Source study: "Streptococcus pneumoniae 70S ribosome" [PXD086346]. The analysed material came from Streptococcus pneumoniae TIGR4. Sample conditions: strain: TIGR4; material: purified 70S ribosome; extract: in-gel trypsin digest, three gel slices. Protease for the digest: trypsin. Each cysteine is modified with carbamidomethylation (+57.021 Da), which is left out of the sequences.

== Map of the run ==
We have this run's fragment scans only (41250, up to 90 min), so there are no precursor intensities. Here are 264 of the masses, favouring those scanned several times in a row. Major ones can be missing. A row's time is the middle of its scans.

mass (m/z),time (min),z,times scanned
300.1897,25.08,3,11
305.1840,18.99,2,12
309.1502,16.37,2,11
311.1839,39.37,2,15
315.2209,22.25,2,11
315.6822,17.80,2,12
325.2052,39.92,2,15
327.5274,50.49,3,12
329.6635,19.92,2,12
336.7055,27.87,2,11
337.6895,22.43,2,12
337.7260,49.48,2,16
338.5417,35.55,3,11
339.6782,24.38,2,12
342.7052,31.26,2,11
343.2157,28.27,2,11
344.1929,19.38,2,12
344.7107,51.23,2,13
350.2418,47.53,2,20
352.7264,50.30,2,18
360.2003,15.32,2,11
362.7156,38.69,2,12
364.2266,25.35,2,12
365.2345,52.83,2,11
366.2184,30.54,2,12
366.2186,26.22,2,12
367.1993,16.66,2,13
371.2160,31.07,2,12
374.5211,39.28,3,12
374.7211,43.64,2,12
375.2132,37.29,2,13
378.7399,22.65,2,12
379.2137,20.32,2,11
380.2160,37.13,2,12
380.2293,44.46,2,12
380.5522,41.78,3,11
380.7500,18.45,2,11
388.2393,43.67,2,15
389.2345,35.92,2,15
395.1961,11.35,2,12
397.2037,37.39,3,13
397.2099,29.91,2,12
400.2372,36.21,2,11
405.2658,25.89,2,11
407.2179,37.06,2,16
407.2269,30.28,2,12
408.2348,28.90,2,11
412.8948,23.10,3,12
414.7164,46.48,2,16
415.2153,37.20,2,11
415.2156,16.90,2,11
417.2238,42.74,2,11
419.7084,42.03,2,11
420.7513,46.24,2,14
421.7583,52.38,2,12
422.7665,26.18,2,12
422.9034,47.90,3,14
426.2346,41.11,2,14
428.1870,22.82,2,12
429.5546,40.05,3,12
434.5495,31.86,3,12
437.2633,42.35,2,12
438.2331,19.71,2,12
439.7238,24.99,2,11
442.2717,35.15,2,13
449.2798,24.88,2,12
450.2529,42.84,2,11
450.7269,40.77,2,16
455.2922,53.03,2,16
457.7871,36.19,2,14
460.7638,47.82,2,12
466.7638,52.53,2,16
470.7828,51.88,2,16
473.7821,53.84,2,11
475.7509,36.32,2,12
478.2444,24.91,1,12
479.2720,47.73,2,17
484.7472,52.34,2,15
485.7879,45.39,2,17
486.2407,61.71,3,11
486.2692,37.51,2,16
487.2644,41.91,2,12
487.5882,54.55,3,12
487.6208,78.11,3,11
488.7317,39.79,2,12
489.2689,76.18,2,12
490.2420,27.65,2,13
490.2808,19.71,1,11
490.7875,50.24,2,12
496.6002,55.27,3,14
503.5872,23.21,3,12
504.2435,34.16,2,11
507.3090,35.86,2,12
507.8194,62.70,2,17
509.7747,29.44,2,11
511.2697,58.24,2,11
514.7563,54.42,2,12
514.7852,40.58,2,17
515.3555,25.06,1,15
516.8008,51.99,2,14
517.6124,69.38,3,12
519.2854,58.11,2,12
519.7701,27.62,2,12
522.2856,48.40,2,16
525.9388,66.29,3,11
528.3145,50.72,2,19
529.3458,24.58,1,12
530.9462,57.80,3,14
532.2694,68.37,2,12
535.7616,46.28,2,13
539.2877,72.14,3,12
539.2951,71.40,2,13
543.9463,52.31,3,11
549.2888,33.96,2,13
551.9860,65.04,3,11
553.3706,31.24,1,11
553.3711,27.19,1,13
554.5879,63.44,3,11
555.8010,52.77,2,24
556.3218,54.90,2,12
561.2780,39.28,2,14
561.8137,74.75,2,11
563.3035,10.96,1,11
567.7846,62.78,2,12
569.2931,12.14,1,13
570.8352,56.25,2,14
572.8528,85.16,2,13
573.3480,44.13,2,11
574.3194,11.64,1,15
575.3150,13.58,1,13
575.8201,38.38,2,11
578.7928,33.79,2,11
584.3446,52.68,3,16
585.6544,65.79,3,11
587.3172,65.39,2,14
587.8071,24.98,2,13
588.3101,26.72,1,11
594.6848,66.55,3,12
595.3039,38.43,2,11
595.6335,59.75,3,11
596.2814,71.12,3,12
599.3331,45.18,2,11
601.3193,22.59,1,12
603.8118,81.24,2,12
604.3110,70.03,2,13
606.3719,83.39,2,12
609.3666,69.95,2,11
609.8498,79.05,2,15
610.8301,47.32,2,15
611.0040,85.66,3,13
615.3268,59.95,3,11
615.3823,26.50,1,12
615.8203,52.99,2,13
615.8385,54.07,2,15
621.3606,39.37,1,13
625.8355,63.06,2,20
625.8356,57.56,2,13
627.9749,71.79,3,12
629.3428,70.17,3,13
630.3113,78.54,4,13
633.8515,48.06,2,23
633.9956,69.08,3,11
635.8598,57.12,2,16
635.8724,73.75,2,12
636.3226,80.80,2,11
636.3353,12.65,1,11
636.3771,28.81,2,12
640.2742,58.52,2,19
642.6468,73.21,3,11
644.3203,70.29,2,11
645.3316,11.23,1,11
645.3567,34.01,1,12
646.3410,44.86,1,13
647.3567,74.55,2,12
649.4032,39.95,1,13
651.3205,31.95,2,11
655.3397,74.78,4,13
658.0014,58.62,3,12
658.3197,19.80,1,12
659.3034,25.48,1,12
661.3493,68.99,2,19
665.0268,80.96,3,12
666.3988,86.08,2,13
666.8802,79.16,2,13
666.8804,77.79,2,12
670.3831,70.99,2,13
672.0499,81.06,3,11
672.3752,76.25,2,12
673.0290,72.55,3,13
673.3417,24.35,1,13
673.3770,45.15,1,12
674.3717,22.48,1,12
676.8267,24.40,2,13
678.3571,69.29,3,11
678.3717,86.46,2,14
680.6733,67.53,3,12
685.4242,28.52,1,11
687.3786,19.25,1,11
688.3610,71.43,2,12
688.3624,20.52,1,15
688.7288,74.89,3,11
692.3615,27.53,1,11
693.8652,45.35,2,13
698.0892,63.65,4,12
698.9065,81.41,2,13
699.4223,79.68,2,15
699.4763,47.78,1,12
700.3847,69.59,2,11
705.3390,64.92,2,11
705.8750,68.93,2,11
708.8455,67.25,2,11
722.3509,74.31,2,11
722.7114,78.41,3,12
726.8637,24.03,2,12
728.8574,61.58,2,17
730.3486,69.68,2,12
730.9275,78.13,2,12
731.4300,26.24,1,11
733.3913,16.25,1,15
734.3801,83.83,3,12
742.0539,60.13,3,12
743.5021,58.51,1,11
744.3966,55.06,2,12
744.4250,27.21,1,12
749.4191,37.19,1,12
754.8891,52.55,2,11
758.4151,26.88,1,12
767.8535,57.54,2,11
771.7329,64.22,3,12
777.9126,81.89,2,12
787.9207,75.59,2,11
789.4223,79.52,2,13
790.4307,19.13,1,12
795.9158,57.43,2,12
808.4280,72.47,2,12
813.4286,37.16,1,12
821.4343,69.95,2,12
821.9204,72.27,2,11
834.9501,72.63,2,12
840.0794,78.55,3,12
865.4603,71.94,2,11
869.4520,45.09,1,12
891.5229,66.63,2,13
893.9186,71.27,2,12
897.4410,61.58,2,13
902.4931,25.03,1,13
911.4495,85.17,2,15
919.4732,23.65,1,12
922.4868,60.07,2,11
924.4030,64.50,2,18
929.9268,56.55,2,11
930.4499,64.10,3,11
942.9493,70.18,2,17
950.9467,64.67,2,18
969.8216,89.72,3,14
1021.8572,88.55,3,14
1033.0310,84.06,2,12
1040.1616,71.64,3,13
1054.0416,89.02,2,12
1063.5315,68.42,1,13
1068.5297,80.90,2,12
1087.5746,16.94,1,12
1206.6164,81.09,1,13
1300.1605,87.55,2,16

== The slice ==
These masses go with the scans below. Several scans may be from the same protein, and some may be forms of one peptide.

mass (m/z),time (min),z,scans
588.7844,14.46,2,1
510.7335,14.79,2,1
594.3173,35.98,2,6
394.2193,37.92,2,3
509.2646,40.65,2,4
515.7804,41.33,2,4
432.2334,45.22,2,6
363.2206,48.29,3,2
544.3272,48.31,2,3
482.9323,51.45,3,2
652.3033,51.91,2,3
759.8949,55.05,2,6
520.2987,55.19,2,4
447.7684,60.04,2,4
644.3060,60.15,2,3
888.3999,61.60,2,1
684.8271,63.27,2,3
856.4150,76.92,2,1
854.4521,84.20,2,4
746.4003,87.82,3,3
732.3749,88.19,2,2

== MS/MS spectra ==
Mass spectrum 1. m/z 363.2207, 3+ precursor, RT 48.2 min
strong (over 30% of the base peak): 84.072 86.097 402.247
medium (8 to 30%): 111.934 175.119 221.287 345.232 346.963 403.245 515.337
Fragment ions:
| m/z | ion |
|---|---|
| 175.119 | y1 |
| 402.247 | y4 |
| 515.337 | y5 |
| 86.097 | immonium L/I |
Matches: {"KTITEIGGLR": 0.90}
From: Phosphoenolpyruvate carboxylase (ppc, Q97QX6)

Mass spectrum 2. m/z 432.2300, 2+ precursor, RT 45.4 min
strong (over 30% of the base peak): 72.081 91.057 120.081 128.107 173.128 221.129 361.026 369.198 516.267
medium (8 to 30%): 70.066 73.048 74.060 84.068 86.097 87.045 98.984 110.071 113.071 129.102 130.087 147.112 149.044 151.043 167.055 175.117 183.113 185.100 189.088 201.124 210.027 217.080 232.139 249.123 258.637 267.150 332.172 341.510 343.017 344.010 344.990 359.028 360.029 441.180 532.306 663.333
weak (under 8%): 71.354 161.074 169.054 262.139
Fragment ions:
| m/z | ion |
|---|---|
| 175.117 | y1 |
| 232.139 | y2 |
| 369.198 | y3 |
| 516.267 | y4 |
| 258.637 | y4++ |
| 663.333 | y5 |
| 332.172 | y5++ |
| 201.124 | b2 |
| 183.113 | b2-H2O |
| 173.128 | a2 |
| 221.129 | internal TF-CO |
| 249.123 | internal TF |
| 72.081 | immonium V |
| 74.060 | immonium T |
| 110.071 | immonium H |
| 120.081 | immonium F |
Matches: {"VTFFHGR": 0.98}
From: Phosphoenolpyruvate carboxylase (ppc, Q97QX6)

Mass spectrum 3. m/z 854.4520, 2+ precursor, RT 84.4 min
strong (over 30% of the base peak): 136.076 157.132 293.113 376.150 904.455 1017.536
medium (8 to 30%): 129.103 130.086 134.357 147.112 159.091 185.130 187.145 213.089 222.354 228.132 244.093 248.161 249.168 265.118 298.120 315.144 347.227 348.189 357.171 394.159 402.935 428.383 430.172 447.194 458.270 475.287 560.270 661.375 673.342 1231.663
Fragment ions:
| m/z | ion |
|---|---|
| 147.112 | y1 |
| 248.161 | y2 |
| 347.227 | y3 |
| 475.287 | y4 |
| 661.375 | y5 |
| 904.455 | y7 |
| 1017.536 | y8 |
| 1231.663 | y10 |
| 185.130 | b2 |
| 348.189 | b3 |
| 129.103 | y1-H2O |
| 130.086 | y1-NH3 |
| 458.270 | y4-NH3 |
| 560.270 | b5-H2O |
| 157.132 | a2 |
| 244.093 | internal NE |
| 265.118 | internal YE-CO |
| 293.113 | internal YE |
| 315.144 | internal WQ |
| 376.150 | internal YET-H2O |
| 394.159 | internal YET |
| 430.172 | internal NEW |
| 136.076 | immonium Y |
| 159.091 | immonium W |
Matches: {"AIYETILNEWQVTK": 0.99}
From: Phosphoenolpyruvate carboxylase (ppc, Q97QX6)

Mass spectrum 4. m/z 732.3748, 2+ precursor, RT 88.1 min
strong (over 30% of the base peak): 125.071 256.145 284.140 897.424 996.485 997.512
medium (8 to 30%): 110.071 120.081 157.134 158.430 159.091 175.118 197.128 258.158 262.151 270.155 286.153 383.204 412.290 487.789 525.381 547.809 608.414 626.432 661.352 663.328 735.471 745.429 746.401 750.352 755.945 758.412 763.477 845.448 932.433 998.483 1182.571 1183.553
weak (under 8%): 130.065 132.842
Fragment ions:
| m/z | ion |
|---|---|
| 175.118 | y1 |
| 262.151 | y2 |
| 663.328 | y5 |
| 750.352 | y6 |
| 897.424 | y7 |
| 996.485 | y8 |
| 1182.571 | y9 |
| 157.134 | a2 |
| 120.081 | immonium F |
| 159.091 | immonium W |
Matches: {"AIPWVFSWSQSR": 0.99}
From: Phosphoenolpyruvate carboxylase (ppc, Q97QX6)

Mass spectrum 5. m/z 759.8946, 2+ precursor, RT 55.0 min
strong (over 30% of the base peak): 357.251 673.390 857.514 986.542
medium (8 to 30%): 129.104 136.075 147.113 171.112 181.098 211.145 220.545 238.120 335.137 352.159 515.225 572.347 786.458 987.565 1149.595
Fragment ions:
| m/z | ion |
|---|---|
| 147.113 | y1 |
| 357.251 | y3 |
| 572.347 | y5 |
| 673.390 | y6 |
| 786.458 | y7 |
| 857.514 | y8 |
| 986.542 | y9 |
| 1149.595 | y10 |
| 129.104 | y1-H2O |
| 352.159 | b5-H2O |
| 515.225 | b6-H2O |
| 211.145 | internal PL |
| 136.075 | immonium Y |
Matches: {"GGGPTYEAITSQPLK": 0.99}
From: Phosphoenolpyruvate carboxylase (ppc, Q97QX6)

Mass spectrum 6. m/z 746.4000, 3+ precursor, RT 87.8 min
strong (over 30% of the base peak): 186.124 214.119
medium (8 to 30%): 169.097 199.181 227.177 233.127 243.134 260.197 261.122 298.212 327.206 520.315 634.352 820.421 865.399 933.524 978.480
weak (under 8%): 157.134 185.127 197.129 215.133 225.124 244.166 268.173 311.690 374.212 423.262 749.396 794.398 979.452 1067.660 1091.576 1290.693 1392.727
Fragment ions:
| m/z | ion |
|---|---|
| 260.197 | y2 |
| 423.262 | y3 |
| 520.315 | y4 |
| 634.352 | y5 |
| 749.396 | y6 |
| 820.421 | y7 |
| 214.119 | b2 |
| 327.206 | b3 |
| 186.124 | a2 |
| 199.181 | internal IL-CO |
| 225.124 | internal IE-H2O |
| 227.177 | internal IL |
| 243.134 | internal IE |
| 261.122 | internal PY |
| 298.212 | internal ILA |
Matches: {"NVILAIEGHDELLADNPYLK": 0.90}
From: Phosphoenolpyruvate carboxylase (ppc, Q97QX6)

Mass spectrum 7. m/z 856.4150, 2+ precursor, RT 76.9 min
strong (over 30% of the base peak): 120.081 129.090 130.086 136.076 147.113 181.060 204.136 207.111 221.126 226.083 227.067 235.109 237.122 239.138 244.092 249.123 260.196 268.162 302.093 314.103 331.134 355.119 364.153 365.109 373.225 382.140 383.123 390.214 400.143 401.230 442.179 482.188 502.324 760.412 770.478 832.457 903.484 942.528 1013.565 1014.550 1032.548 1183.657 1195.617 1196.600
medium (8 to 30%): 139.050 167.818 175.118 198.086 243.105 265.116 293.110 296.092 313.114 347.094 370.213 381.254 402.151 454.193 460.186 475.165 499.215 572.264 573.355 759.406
Fragment ions:
| m/z | ion |
|---|---|
| 147.113 | y1 |
| 260.196 | y2 |
| 502.324 | y4 |
| 573.355 | y5 |
| 832.457 | y7 |
| 903.484 | y8 |
| 1032.548 | y9 |
| 1195.617 | y10 |
| 244.092 | b2 |
| 130.086 | y1-NH3 |
| 226.083 | b2-H2O |
| 227.067 | b2-NH3 |
| 313.114 | b3-H2O |
| 314.103 | b3-NH3 |
| 400.143 | b4-H2O |
| 499.215 | b5-H2O |
| 460.186 | internal EACV |
| 136.076 | immonium Y |
Matches: {"QDSSVYEACVAELLK": 0.99}
From: Phosphoenolpyruvate carboxylase (ppc, Q97QX6)

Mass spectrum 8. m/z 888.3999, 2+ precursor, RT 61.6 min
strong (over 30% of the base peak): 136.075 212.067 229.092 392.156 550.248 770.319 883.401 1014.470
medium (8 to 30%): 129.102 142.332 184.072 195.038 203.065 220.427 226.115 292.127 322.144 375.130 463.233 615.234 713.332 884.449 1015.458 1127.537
Fragment ions:
| m/z | ion |
|---|---|
| 550.248 | y5 |
| 770.319 | y7 |
| 883.401 | y8 |
| 1014.470 | y9 |
| 1127.537 | y10 |
| 229.092 | b2 |
| 392.156 | b3 |
| 129.102 | y1-H2O |
| 212.067 | b2-NH3 |
| 375.130 | b3-NH3 |
| 203.065 | internal SD |
| 292.127 | internal YQ |
| 136.075 | immonium Y |
Matches: {"NNYQEIMLGYSDSNK": 0.99}
From: Phosphoenolpyruvate carboxylase (ppc, Q97QX6)

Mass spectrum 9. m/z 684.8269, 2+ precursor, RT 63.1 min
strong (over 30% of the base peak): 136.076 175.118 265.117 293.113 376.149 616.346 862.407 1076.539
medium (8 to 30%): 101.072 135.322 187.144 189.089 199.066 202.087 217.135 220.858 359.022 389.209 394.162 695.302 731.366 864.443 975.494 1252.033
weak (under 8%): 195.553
Fragment ions:
| m/z | ion |
|---|---|
| 175.118 | y1 |
| 389.209 | y3 |
| 616.346 | y5 |
| 731.366 | y6 |
| 862.407 | y7 |
| 975.494 | y8 |
| 1076.539 | y9 |
| 293.113 | b2 |
| 394.162 | b3 |
| 376.149 | b3-H2O |
| 265.117 | a2 |
| 101.072 | immonium Q |
| 136.076 | immonium Y |
Matches: {"YETIMDQVVDR": 0.99}
From: Phosphoenolpyruvate carboxylase (ppc, Q97QX6)

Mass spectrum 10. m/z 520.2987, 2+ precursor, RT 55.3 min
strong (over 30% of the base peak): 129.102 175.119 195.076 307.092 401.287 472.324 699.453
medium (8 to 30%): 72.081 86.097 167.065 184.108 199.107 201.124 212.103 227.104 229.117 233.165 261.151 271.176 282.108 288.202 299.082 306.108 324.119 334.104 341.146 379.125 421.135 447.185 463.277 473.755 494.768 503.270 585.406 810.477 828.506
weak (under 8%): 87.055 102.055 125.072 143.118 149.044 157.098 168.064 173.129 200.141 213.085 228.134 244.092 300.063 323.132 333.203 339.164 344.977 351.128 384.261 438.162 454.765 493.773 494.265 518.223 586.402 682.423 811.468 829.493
Fragment ions:
| m/z | ion |
|---|---|
| 175.119 | y1 |
| 288.202 | y2 |
| 401.287 | y3 |
| 472.324 | y4 |
| 585.406 | y5 |
| 699.453 | y6 |
| 463.277 | y8++ |
| 212.103 | b2 |
| 341.146 | b3 |
| 271.176 | y2-NH3 |
| 384.261 | y3-NH3 |
| 682.423 | y6-NH3 |
| 810.477 | y7-H2O |
| 811.468 | y7-NH3 |
| 454.765 | y8-NH3++ |
| 195.076 | b2-NH3 |
| 323.132 | b3-H2O |
| 324.119 | b3-NH3 |
| 438.162 | b4-NH3 |
| 87.055 | a1 |
| 184.108 | a2 |
| 199.107 | internal PE-CO |
| 200.141 | internal NI-CO |
| 227.104 | internal PE |
| 228.134 | internal NI |
| 244.092 | internal EN |
| 86.097 | immonium L/I |
| 102.055 | immonium E |
Matches: {"NPENIAILR": 0.99}
From: Phosphoenolpyruvate carboxylase (ppc, Q97QX6)

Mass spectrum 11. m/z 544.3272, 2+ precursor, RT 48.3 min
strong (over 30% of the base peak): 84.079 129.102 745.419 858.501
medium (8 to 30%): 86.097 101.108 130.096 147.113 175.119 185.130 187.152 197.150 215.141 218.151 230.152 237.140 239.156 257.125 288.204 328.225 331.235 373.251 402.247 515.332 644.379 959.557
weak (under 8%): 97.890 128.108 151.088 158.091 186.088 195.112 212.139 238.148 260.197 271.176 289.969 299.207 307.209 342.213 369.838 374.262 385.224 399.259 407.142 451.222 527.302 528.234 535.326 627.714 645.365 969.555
Same neutral mass as scan 1, in a different charge state and at about the same time. The peaks in common include that scan's y1, y4 and y5.
Fragment ions:
| m/z | ion |
|---|---|
| 175.119 | y1 |
| 288.204 | y2 |
| 402.247 | y4 |
| 515.332 | y5 |
| 644.379 | y6 |
| 745.419 | y7 |
| 858.501 | y8 |
| 959.557 | y9 |
| 230.152 | b2 |
| 158.091 | y1-NH3 |
| 271.176 | y2-NH3 |
| 385.224 | y4-NH3 |
| 212.139 | b2-H2O |
| 101.108 | a1 |
| 535.326 | prec-H2O++ |
| 86.097 | immonium L/I |
Matches: {"KTITEIGGLR": 0.99}
From: Phosphoenolpyruvate carboxylase (ppc, Q97QX6)

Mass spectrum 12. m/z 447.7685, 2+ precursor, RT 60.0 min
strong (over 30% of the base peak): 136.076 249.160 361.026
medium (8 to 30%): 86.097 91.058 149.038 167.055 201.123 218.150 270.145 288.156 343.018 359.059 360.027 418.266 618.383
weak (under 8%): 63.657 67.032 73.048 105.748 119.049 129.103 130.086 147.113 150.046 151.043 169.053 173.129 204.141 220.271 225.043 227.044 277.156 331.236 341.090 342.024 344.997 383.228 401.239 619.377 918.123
Fragment ions:
| m/z | ion |
|---|---|
| 147.113 | y1 |
| 218.150 | y2 |
| 331.236 | y3 |
| 418.266 | y4 |
| 618.383 | y6 |
| 277.156 | b2 |
| 129.103 | y1-H2O |
| 130.086 | y1-NH3 |
| 201.123 | y2-NH3 |
| 401.239 | y4-NH3 |
| 249.160 | a2 |
| 270.145 | internal SLS-H2O |
| 288.156 | internal SLS |
| 86.097 | immonium L/I |
| 136.076 | immonium Y |
Matches: {"YLSLSLAK": 0.99}
From: Phosphoenolpyruvate carboxylase (ppc, Q97QX6)

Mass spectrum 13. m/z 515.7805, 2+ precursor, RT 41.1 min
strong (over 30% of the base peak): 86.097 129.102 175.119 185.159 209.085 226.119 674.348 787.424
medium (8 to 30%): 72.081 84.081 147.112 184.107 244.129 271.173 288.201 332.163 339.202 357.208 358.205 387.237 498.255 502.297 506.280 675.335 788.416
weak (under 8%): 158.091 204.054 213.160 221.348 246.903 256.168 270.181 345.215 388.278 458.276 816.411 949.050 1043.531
Fragment ions:
| m/z | ion |
|---|---|
| 175.119 | y1 |
| 288.201 | y2 |
| 502.297 | y4 |
| 674.348 | y6 |
| 787.424 | y7 |
| 244.129 | b2 |
| 357.208 | b3 |
| 158.091 | y1-NH3 |
| 271.173 | y2-NH3 |
| 226.119 | b2-H2O |
| 339.202 | b3-H2O |
| 213.160 | internal VI |
| 72.081 | immonium V |
| 84.081 | immonium K-NH3 |
| 86.097 | immonium L/I |
Matches: {"DKLGDDVIR": 0.99}
From: Phosphoenolpyruvate carboxylase (ppc, Q97QX6)

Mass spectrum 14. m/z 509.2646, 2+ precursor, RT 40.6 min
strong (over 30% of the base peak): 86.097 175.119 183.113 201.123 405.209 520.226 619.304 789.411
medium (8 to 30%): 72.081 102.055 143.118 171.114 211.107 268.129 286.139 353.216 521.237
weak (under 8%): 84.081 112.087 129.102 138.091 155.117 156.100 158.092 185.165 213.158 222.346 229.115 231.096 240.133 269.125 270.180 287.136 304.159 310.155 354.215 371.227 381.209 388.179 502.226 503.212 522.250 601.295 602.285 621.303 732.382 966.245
Fragment ions:
| m/z | ion |
|---|---|
| 175.119 | y1 |
| 304.159 | y2 |
| 405.209 | y3 |
| 520.226 | y4 |
| 619.304 | y5 |
| 310.155 | y5++ |
| 732.382 | y6 |
| 789.411 | y7 |
| 229.115 | b2 |
| 286.139 | b3 |
| 158.092 | y1-NH3 |
| 287.136 | y2-NH3 |
| 388.179 | y3-NH3 |
| 502.226 | y4-H2O |
| 503.212 | y4-NH3 |
| 601.295 | y5-H2O |
| 602.285 | y5-NH3 |
| 211.107 | b2-H2O |
| 268.129 | b3-H2O |
| 381.209 | b4-H2O |
| 102.055 | a1 |
| 201.123 | a2 |
| 143.118 | internal GL-CO |
| 171.114 | internal GL |
| 185.165 | internal LV-CO |
| 213.158 | internal LV |
| 231.096 | internal TE |
| 270.180 | internal VGL |
| 72.081 | immonium V |
| 86.097 | immonium L/I |
| 112.087 | immonium R-NH3 |
Matches: {"EVGLVDTER": 0.99}
From: Phosphoenolpyruvate carboxylase (ppc, Q97QX6)

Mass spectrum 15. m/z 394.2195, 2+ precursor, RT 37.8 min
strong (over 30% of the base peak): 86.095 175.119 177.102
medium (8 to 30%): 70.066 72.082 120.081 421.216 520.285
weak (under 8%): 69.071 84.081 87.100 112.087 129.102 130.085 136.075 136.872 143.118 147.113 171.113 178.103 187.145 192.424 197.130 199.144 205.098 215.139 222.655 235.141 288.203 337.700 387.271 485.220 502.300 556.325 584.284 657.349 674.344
Relative to scan 13, this peptide measures about 243.12 Da lighter. Recurring here: that scan's y1, y2, y4 and y6.
Fragment ions:
| m/z | ion |
|---|---|
| 175.119 | y1 |
| 288.203 | y2 |
| 387.271 | y3 |
| 502.300 | y4 |
| 674.344 | y6 |
| 171.113 | b2 |
| 143.118 | a2 |
| 72.082 | immonium V |
| 86.095 | immonium L/I |
| 112.087 | immonium R-NH3 |
| 87.100 | immonium L/I isotope |
Matches: {"LGDDVIR": 0.99}
From: Phosphoenolpyruvate carboxylase (ppc, Q97QX6)

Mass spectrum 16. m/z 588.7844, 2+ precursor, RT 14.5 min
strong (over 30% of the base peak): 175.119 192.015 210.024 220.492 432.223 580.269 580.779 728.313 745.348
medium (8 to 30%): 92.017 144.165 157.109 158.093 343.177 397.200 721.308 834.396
Fragment ions:
| m/z | ion |
|---|---|
| 175.119 | y1 |
| 432.223 | y3 |
| 721.308 | y6 |
| 834.396 | y7 |
| 343.177 | b3 |
| 745.348 | b7 |
| 157.109 | y1-H2O |
| 158.093 | y1-NH3 |
| 728.313 | b7-NH3 |
| 580.269 | prec-NH3++ |
Matches: {"RGELSSDQER": 0.90}
From: Phosphoenolpyruvate carboxylase (ppc, Q97QX6)

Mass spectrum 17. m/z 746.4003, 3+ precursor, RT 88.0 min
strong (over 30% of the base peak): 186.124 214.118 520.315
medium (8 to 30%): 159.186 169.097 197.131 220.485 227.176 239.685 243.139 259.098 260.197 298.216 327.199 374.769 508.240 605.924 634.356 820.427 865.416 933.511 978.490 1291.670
Same precursor as scan 6 and at about the same time. Recurring here: scan 6's b2, b3, y2, y4, y5 and y7.
Fragment ions:
| m/z | ion |
|---|---|
| 260.197 | y2 |
| 520.315 | y4 |
| 634.356 | y5 |
| 820.427 | y7 |
| 933.511 | y8 |
| 214.118 | b2 |
| 327.199 | b3 |
| 186.124 | a2 |
| 227.176 | internal IL |
Matches: {"NVILAIEGHDELLADNPYLK": 0.90}
From: Phosphoenolpyruvate carboxylase (ppc, Q97QX6)

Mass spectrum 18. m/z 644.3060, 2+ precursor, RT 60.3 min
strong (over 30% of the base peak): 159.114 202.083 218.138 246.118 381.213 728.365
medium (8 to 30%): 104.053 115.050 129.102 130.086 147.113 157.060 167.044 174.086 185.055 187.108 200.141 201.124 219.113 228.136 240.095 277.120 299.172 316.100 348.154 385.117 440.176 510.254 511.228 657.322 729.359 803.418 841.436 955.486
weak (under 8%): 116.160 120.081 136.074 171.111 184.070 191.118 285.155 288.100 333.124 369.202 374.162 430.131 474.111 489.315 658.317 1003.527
Fragment ions:
| m/z | ion |
|---|---|
| 147.113 | y1 |
| 381.213 | y3 |
| 510.254 | y4 |
| 657.322 | y5 |
| 728.365 | y6 |
| 841.436 | y7 |
| 955.486 | y8 |
| 202.083 | b2 |
| 333.124 | b3 |
| 129.102 | y1-H2O |
| 130.086 | y1-NH3 |
| 200.141 | y2-H2O |
| 201.124 | y2-NH3 |
| 184.070 | b2-H2O |
| 185.055 | b2-NH3 |
| 316.100 | b3-NH3 |
| 430.131 | b4-NH3 |
| 174.086 | a2 |
| 191.118 | internal AF-CO |
| 219.113 | internal AF |
| 228.136 | internal NI |
| 277.120 | internal FE |
| 299.172 | internal NIA |
| 348.154 | internal AFE |
| 104.053 | immonium M |
| 120.081 | immonium F |
| 136.074 | immonium Y |
Matches: {"SNMNIAFEYAK": 0.99}
From: Phosphoenolpyruvate carboxylase (ppc, Q97QX6)

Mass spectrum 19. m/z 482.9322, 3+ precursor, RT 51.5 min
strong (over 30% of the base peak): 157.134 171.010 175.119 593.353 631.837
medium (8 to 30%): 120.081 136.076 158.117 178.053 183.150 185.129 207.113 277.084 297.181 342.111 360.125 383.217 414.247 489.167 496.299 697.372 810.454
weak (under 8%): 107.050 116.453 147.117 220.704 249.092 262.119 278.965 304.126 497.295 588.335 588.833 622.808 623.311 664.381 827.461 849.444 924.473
Fragment ions:
| m/z | ion |
|---|---|
| 175.119 | y1 |
| 414.247 | y4 |
| 631.837 | y12++ |
| 185.129 | b2 |
| 697.372 | y7-NH3 |
| 810.454 | y8-NH3 |
| 623.311 | y12-NH3++ |
| 157.134 | a2 |
| 262.119 | internal FN |
| 120.081 | immonium F |
Matches: {"AISSFNIGSRPAAR": 0.60}
From: Phosphoenolpyruvate carboxylase (ppc, Q97QX6), if the peptide is right

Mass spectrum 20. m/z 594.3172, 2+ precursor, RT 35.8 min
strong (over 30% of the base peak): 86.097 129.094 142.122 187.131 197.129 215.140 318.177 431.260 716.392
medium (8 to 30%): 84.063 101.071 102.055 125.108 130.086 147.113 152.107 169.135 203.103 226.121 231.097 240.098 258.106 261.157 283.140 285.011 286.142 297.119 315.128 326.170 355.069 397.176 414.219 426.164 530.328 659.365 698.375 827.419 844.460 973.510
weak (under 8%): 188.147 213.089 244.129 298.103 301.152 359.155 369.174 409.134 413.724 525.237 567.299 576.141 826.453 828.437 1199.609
Fragment ions:
| m/z | ion |
|---|---|
| 147.113 | y1 |
| 261.157 | y2 |
| 318.177 | y3 |
| 431.260 | y4 |
| 530.328 | y5 |
| 659.365 | y6 |
| 716.392 | y7 |
| 844.460 | y8 |
| 973.510 | y9 |
| 215.140 | b2 |
| 130.086 | y1-NH3 |
| 244.129 | y2-NH3 |
| 301.152 | y3-NH3 |
| 698.375 | y7-H2O |
| 826.453 | y8-H2O |
| 827.419 | y8-NH3 |
| 413.724 | y8-H2O++ |
| 414.219 | y8-NH3++ |
| 197.129 | b2-H2O |
| 326.170 | b3-H2O |
| 203.103 | internal TE-CO |
| 213.089 | internal TE-H2O |
| 231.097 | internal TE |
| 240.098 | internal EQ-H2O |
| 258.106 | internal EQ |
| 286.142 | internal GEV |
| 297.119 | internal EQG-H2O |
| 315.128 | internal EQG |
| 359.155 | internal TEQ |
| 86.097 | immonium L/I |
| 101.071 | immonium Q |
| 102.055 | immonium E |
Matches: {"LTEQGEVIGNK": 0.99}
From: Phosphoenolpyruvate carboxylase (ppc, Q97QX6)

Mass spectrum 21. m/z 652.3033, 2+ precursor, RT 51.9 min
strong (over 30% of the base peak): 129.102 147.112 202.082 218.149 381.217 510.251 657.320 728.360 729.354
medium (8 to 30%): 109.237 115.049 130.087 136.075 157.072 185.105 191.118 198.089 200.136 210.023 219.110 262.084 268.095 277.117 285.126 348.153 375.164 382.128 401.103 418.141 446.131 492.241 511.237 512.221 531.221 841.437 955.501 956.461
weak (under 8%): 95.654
Against scan 18, this peptide measures about 15.99 Da heavier. Recurring here: scan 18's b2, y1, y3, y4, y5, y6, y7 and y8.
Fragment ions:
| m/z | ion |
|---|---|
| 147.112 | y1 |
| 218.149 | y2 |
| 381.217 | y3 |
| 510.251 | y4 |
| 657.320 | y5 |
| 728.360 | y6 |
| 841.437 | y7 |
| 955.501 | y8 |
| 202.082 | b2 |
| 129.102 | y1-H2O |
| 130.087 | y1-NH3 |
| 492.241 | y4-H2O |
| 446.131 | b4-NH3 |
| 191.118 | internal AF-CO |
| 219.110 | internal AF |
| 262.084 | internal NM(ox) |
| 277.117 | internal FE |
| 348.153 | internal AFE |
| 136.075 | immonium Y |
Matches: {"SNM(ox)NIAFEYAK": 0.99}
From: Phosphoenolpyruvate carboxylase (ppc, Q97QX6)

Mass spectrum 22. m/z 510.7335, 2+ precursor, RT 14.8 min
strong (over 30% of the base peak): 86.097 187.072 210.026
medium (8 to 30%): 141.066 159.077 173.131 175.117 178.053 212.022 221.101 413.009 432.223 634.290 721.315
Relative to scan 16, this peptide measures about 156.10 Da lighter. The peaks in common include that scan's y1, y3 and y6. Shifted by that mass: scan 16's b3 to 187.072 (b2 here).
Fragment ions:
| m/z | ion |
|---|---|
| 175.117 | y1 |
| 432.223 | y3 |
| 634.290 | y5 |
| 721.315 | y6 |
| 187.072 | b2 |
| 159.077 | a2 |
| 86.097 | immonium L/I |
Matches: {"GELSSDQER": 0.99}
From: Phosphoenolpyruvate carboxylase (ppc, Q97QX6)

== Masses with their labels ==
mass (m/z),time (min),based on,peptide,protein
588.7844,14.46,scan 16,RGELSSDQER,ppc
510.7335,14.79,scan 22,GELSSDQER,ppc
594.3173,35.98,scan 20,LTEQGEVIGNK,ppc
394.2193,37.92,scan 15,LGDDVIR,ppc
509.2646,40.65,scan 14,EVGLVDTER,ppc
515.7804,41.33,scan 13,DKLGDDVIR,ppc
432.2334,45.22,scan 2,VTFFHGR,ppc
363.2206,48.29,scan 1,KTITEIGGLR,ppc
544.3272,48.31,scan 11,KTITEIGGLR,ppc
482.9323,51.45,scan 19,AISSFNIGSRPAAR (uncertain),"ppc, if the peptide is right"
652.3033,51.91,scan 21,SNM(ox)NIAFEYAK,ppc
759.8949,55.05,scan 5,GGGPTYEAITSQPLK,ppc
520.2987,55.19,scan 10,NPENIAILR,ppc
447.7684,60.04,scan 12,YLSLSLAK,ppc
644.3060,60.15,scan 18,SNMNIAFEYAK,ppc
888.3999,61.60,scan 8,NNYQEIMLGYSDSNK,ppc
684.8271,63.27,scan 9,YETIMDQVVDR,ppc
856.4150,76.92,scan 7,QDSSVYEACVAELLK,ppc
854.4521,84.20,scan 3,AIYETILNEWQVTK,ppc
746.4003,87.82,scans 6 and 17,NVILAIEGHDELLADNPYLK,ppc
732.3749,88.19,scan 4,AIPWVFSWSQSR,ppc

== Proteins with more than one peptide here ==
- Scans 1, 2, 3, 4, 5, 6, 7, 8, 9, 10, 11, 12, 13, 14, 15, 16, 17, 18, 20, 21 and 22: 18 peptides of Phosphoenolpyruvate carboxylase (ppc, Q97QX6). These scans cover residues 399-413, 470-478, 500-508, 533-540, 547-561, 590-596, 603-617, 625-635, 671-681, 722-743, 763-771, 794-804, 813-846 and 872-881 of its 898 residues. Scan 19 may belong here too.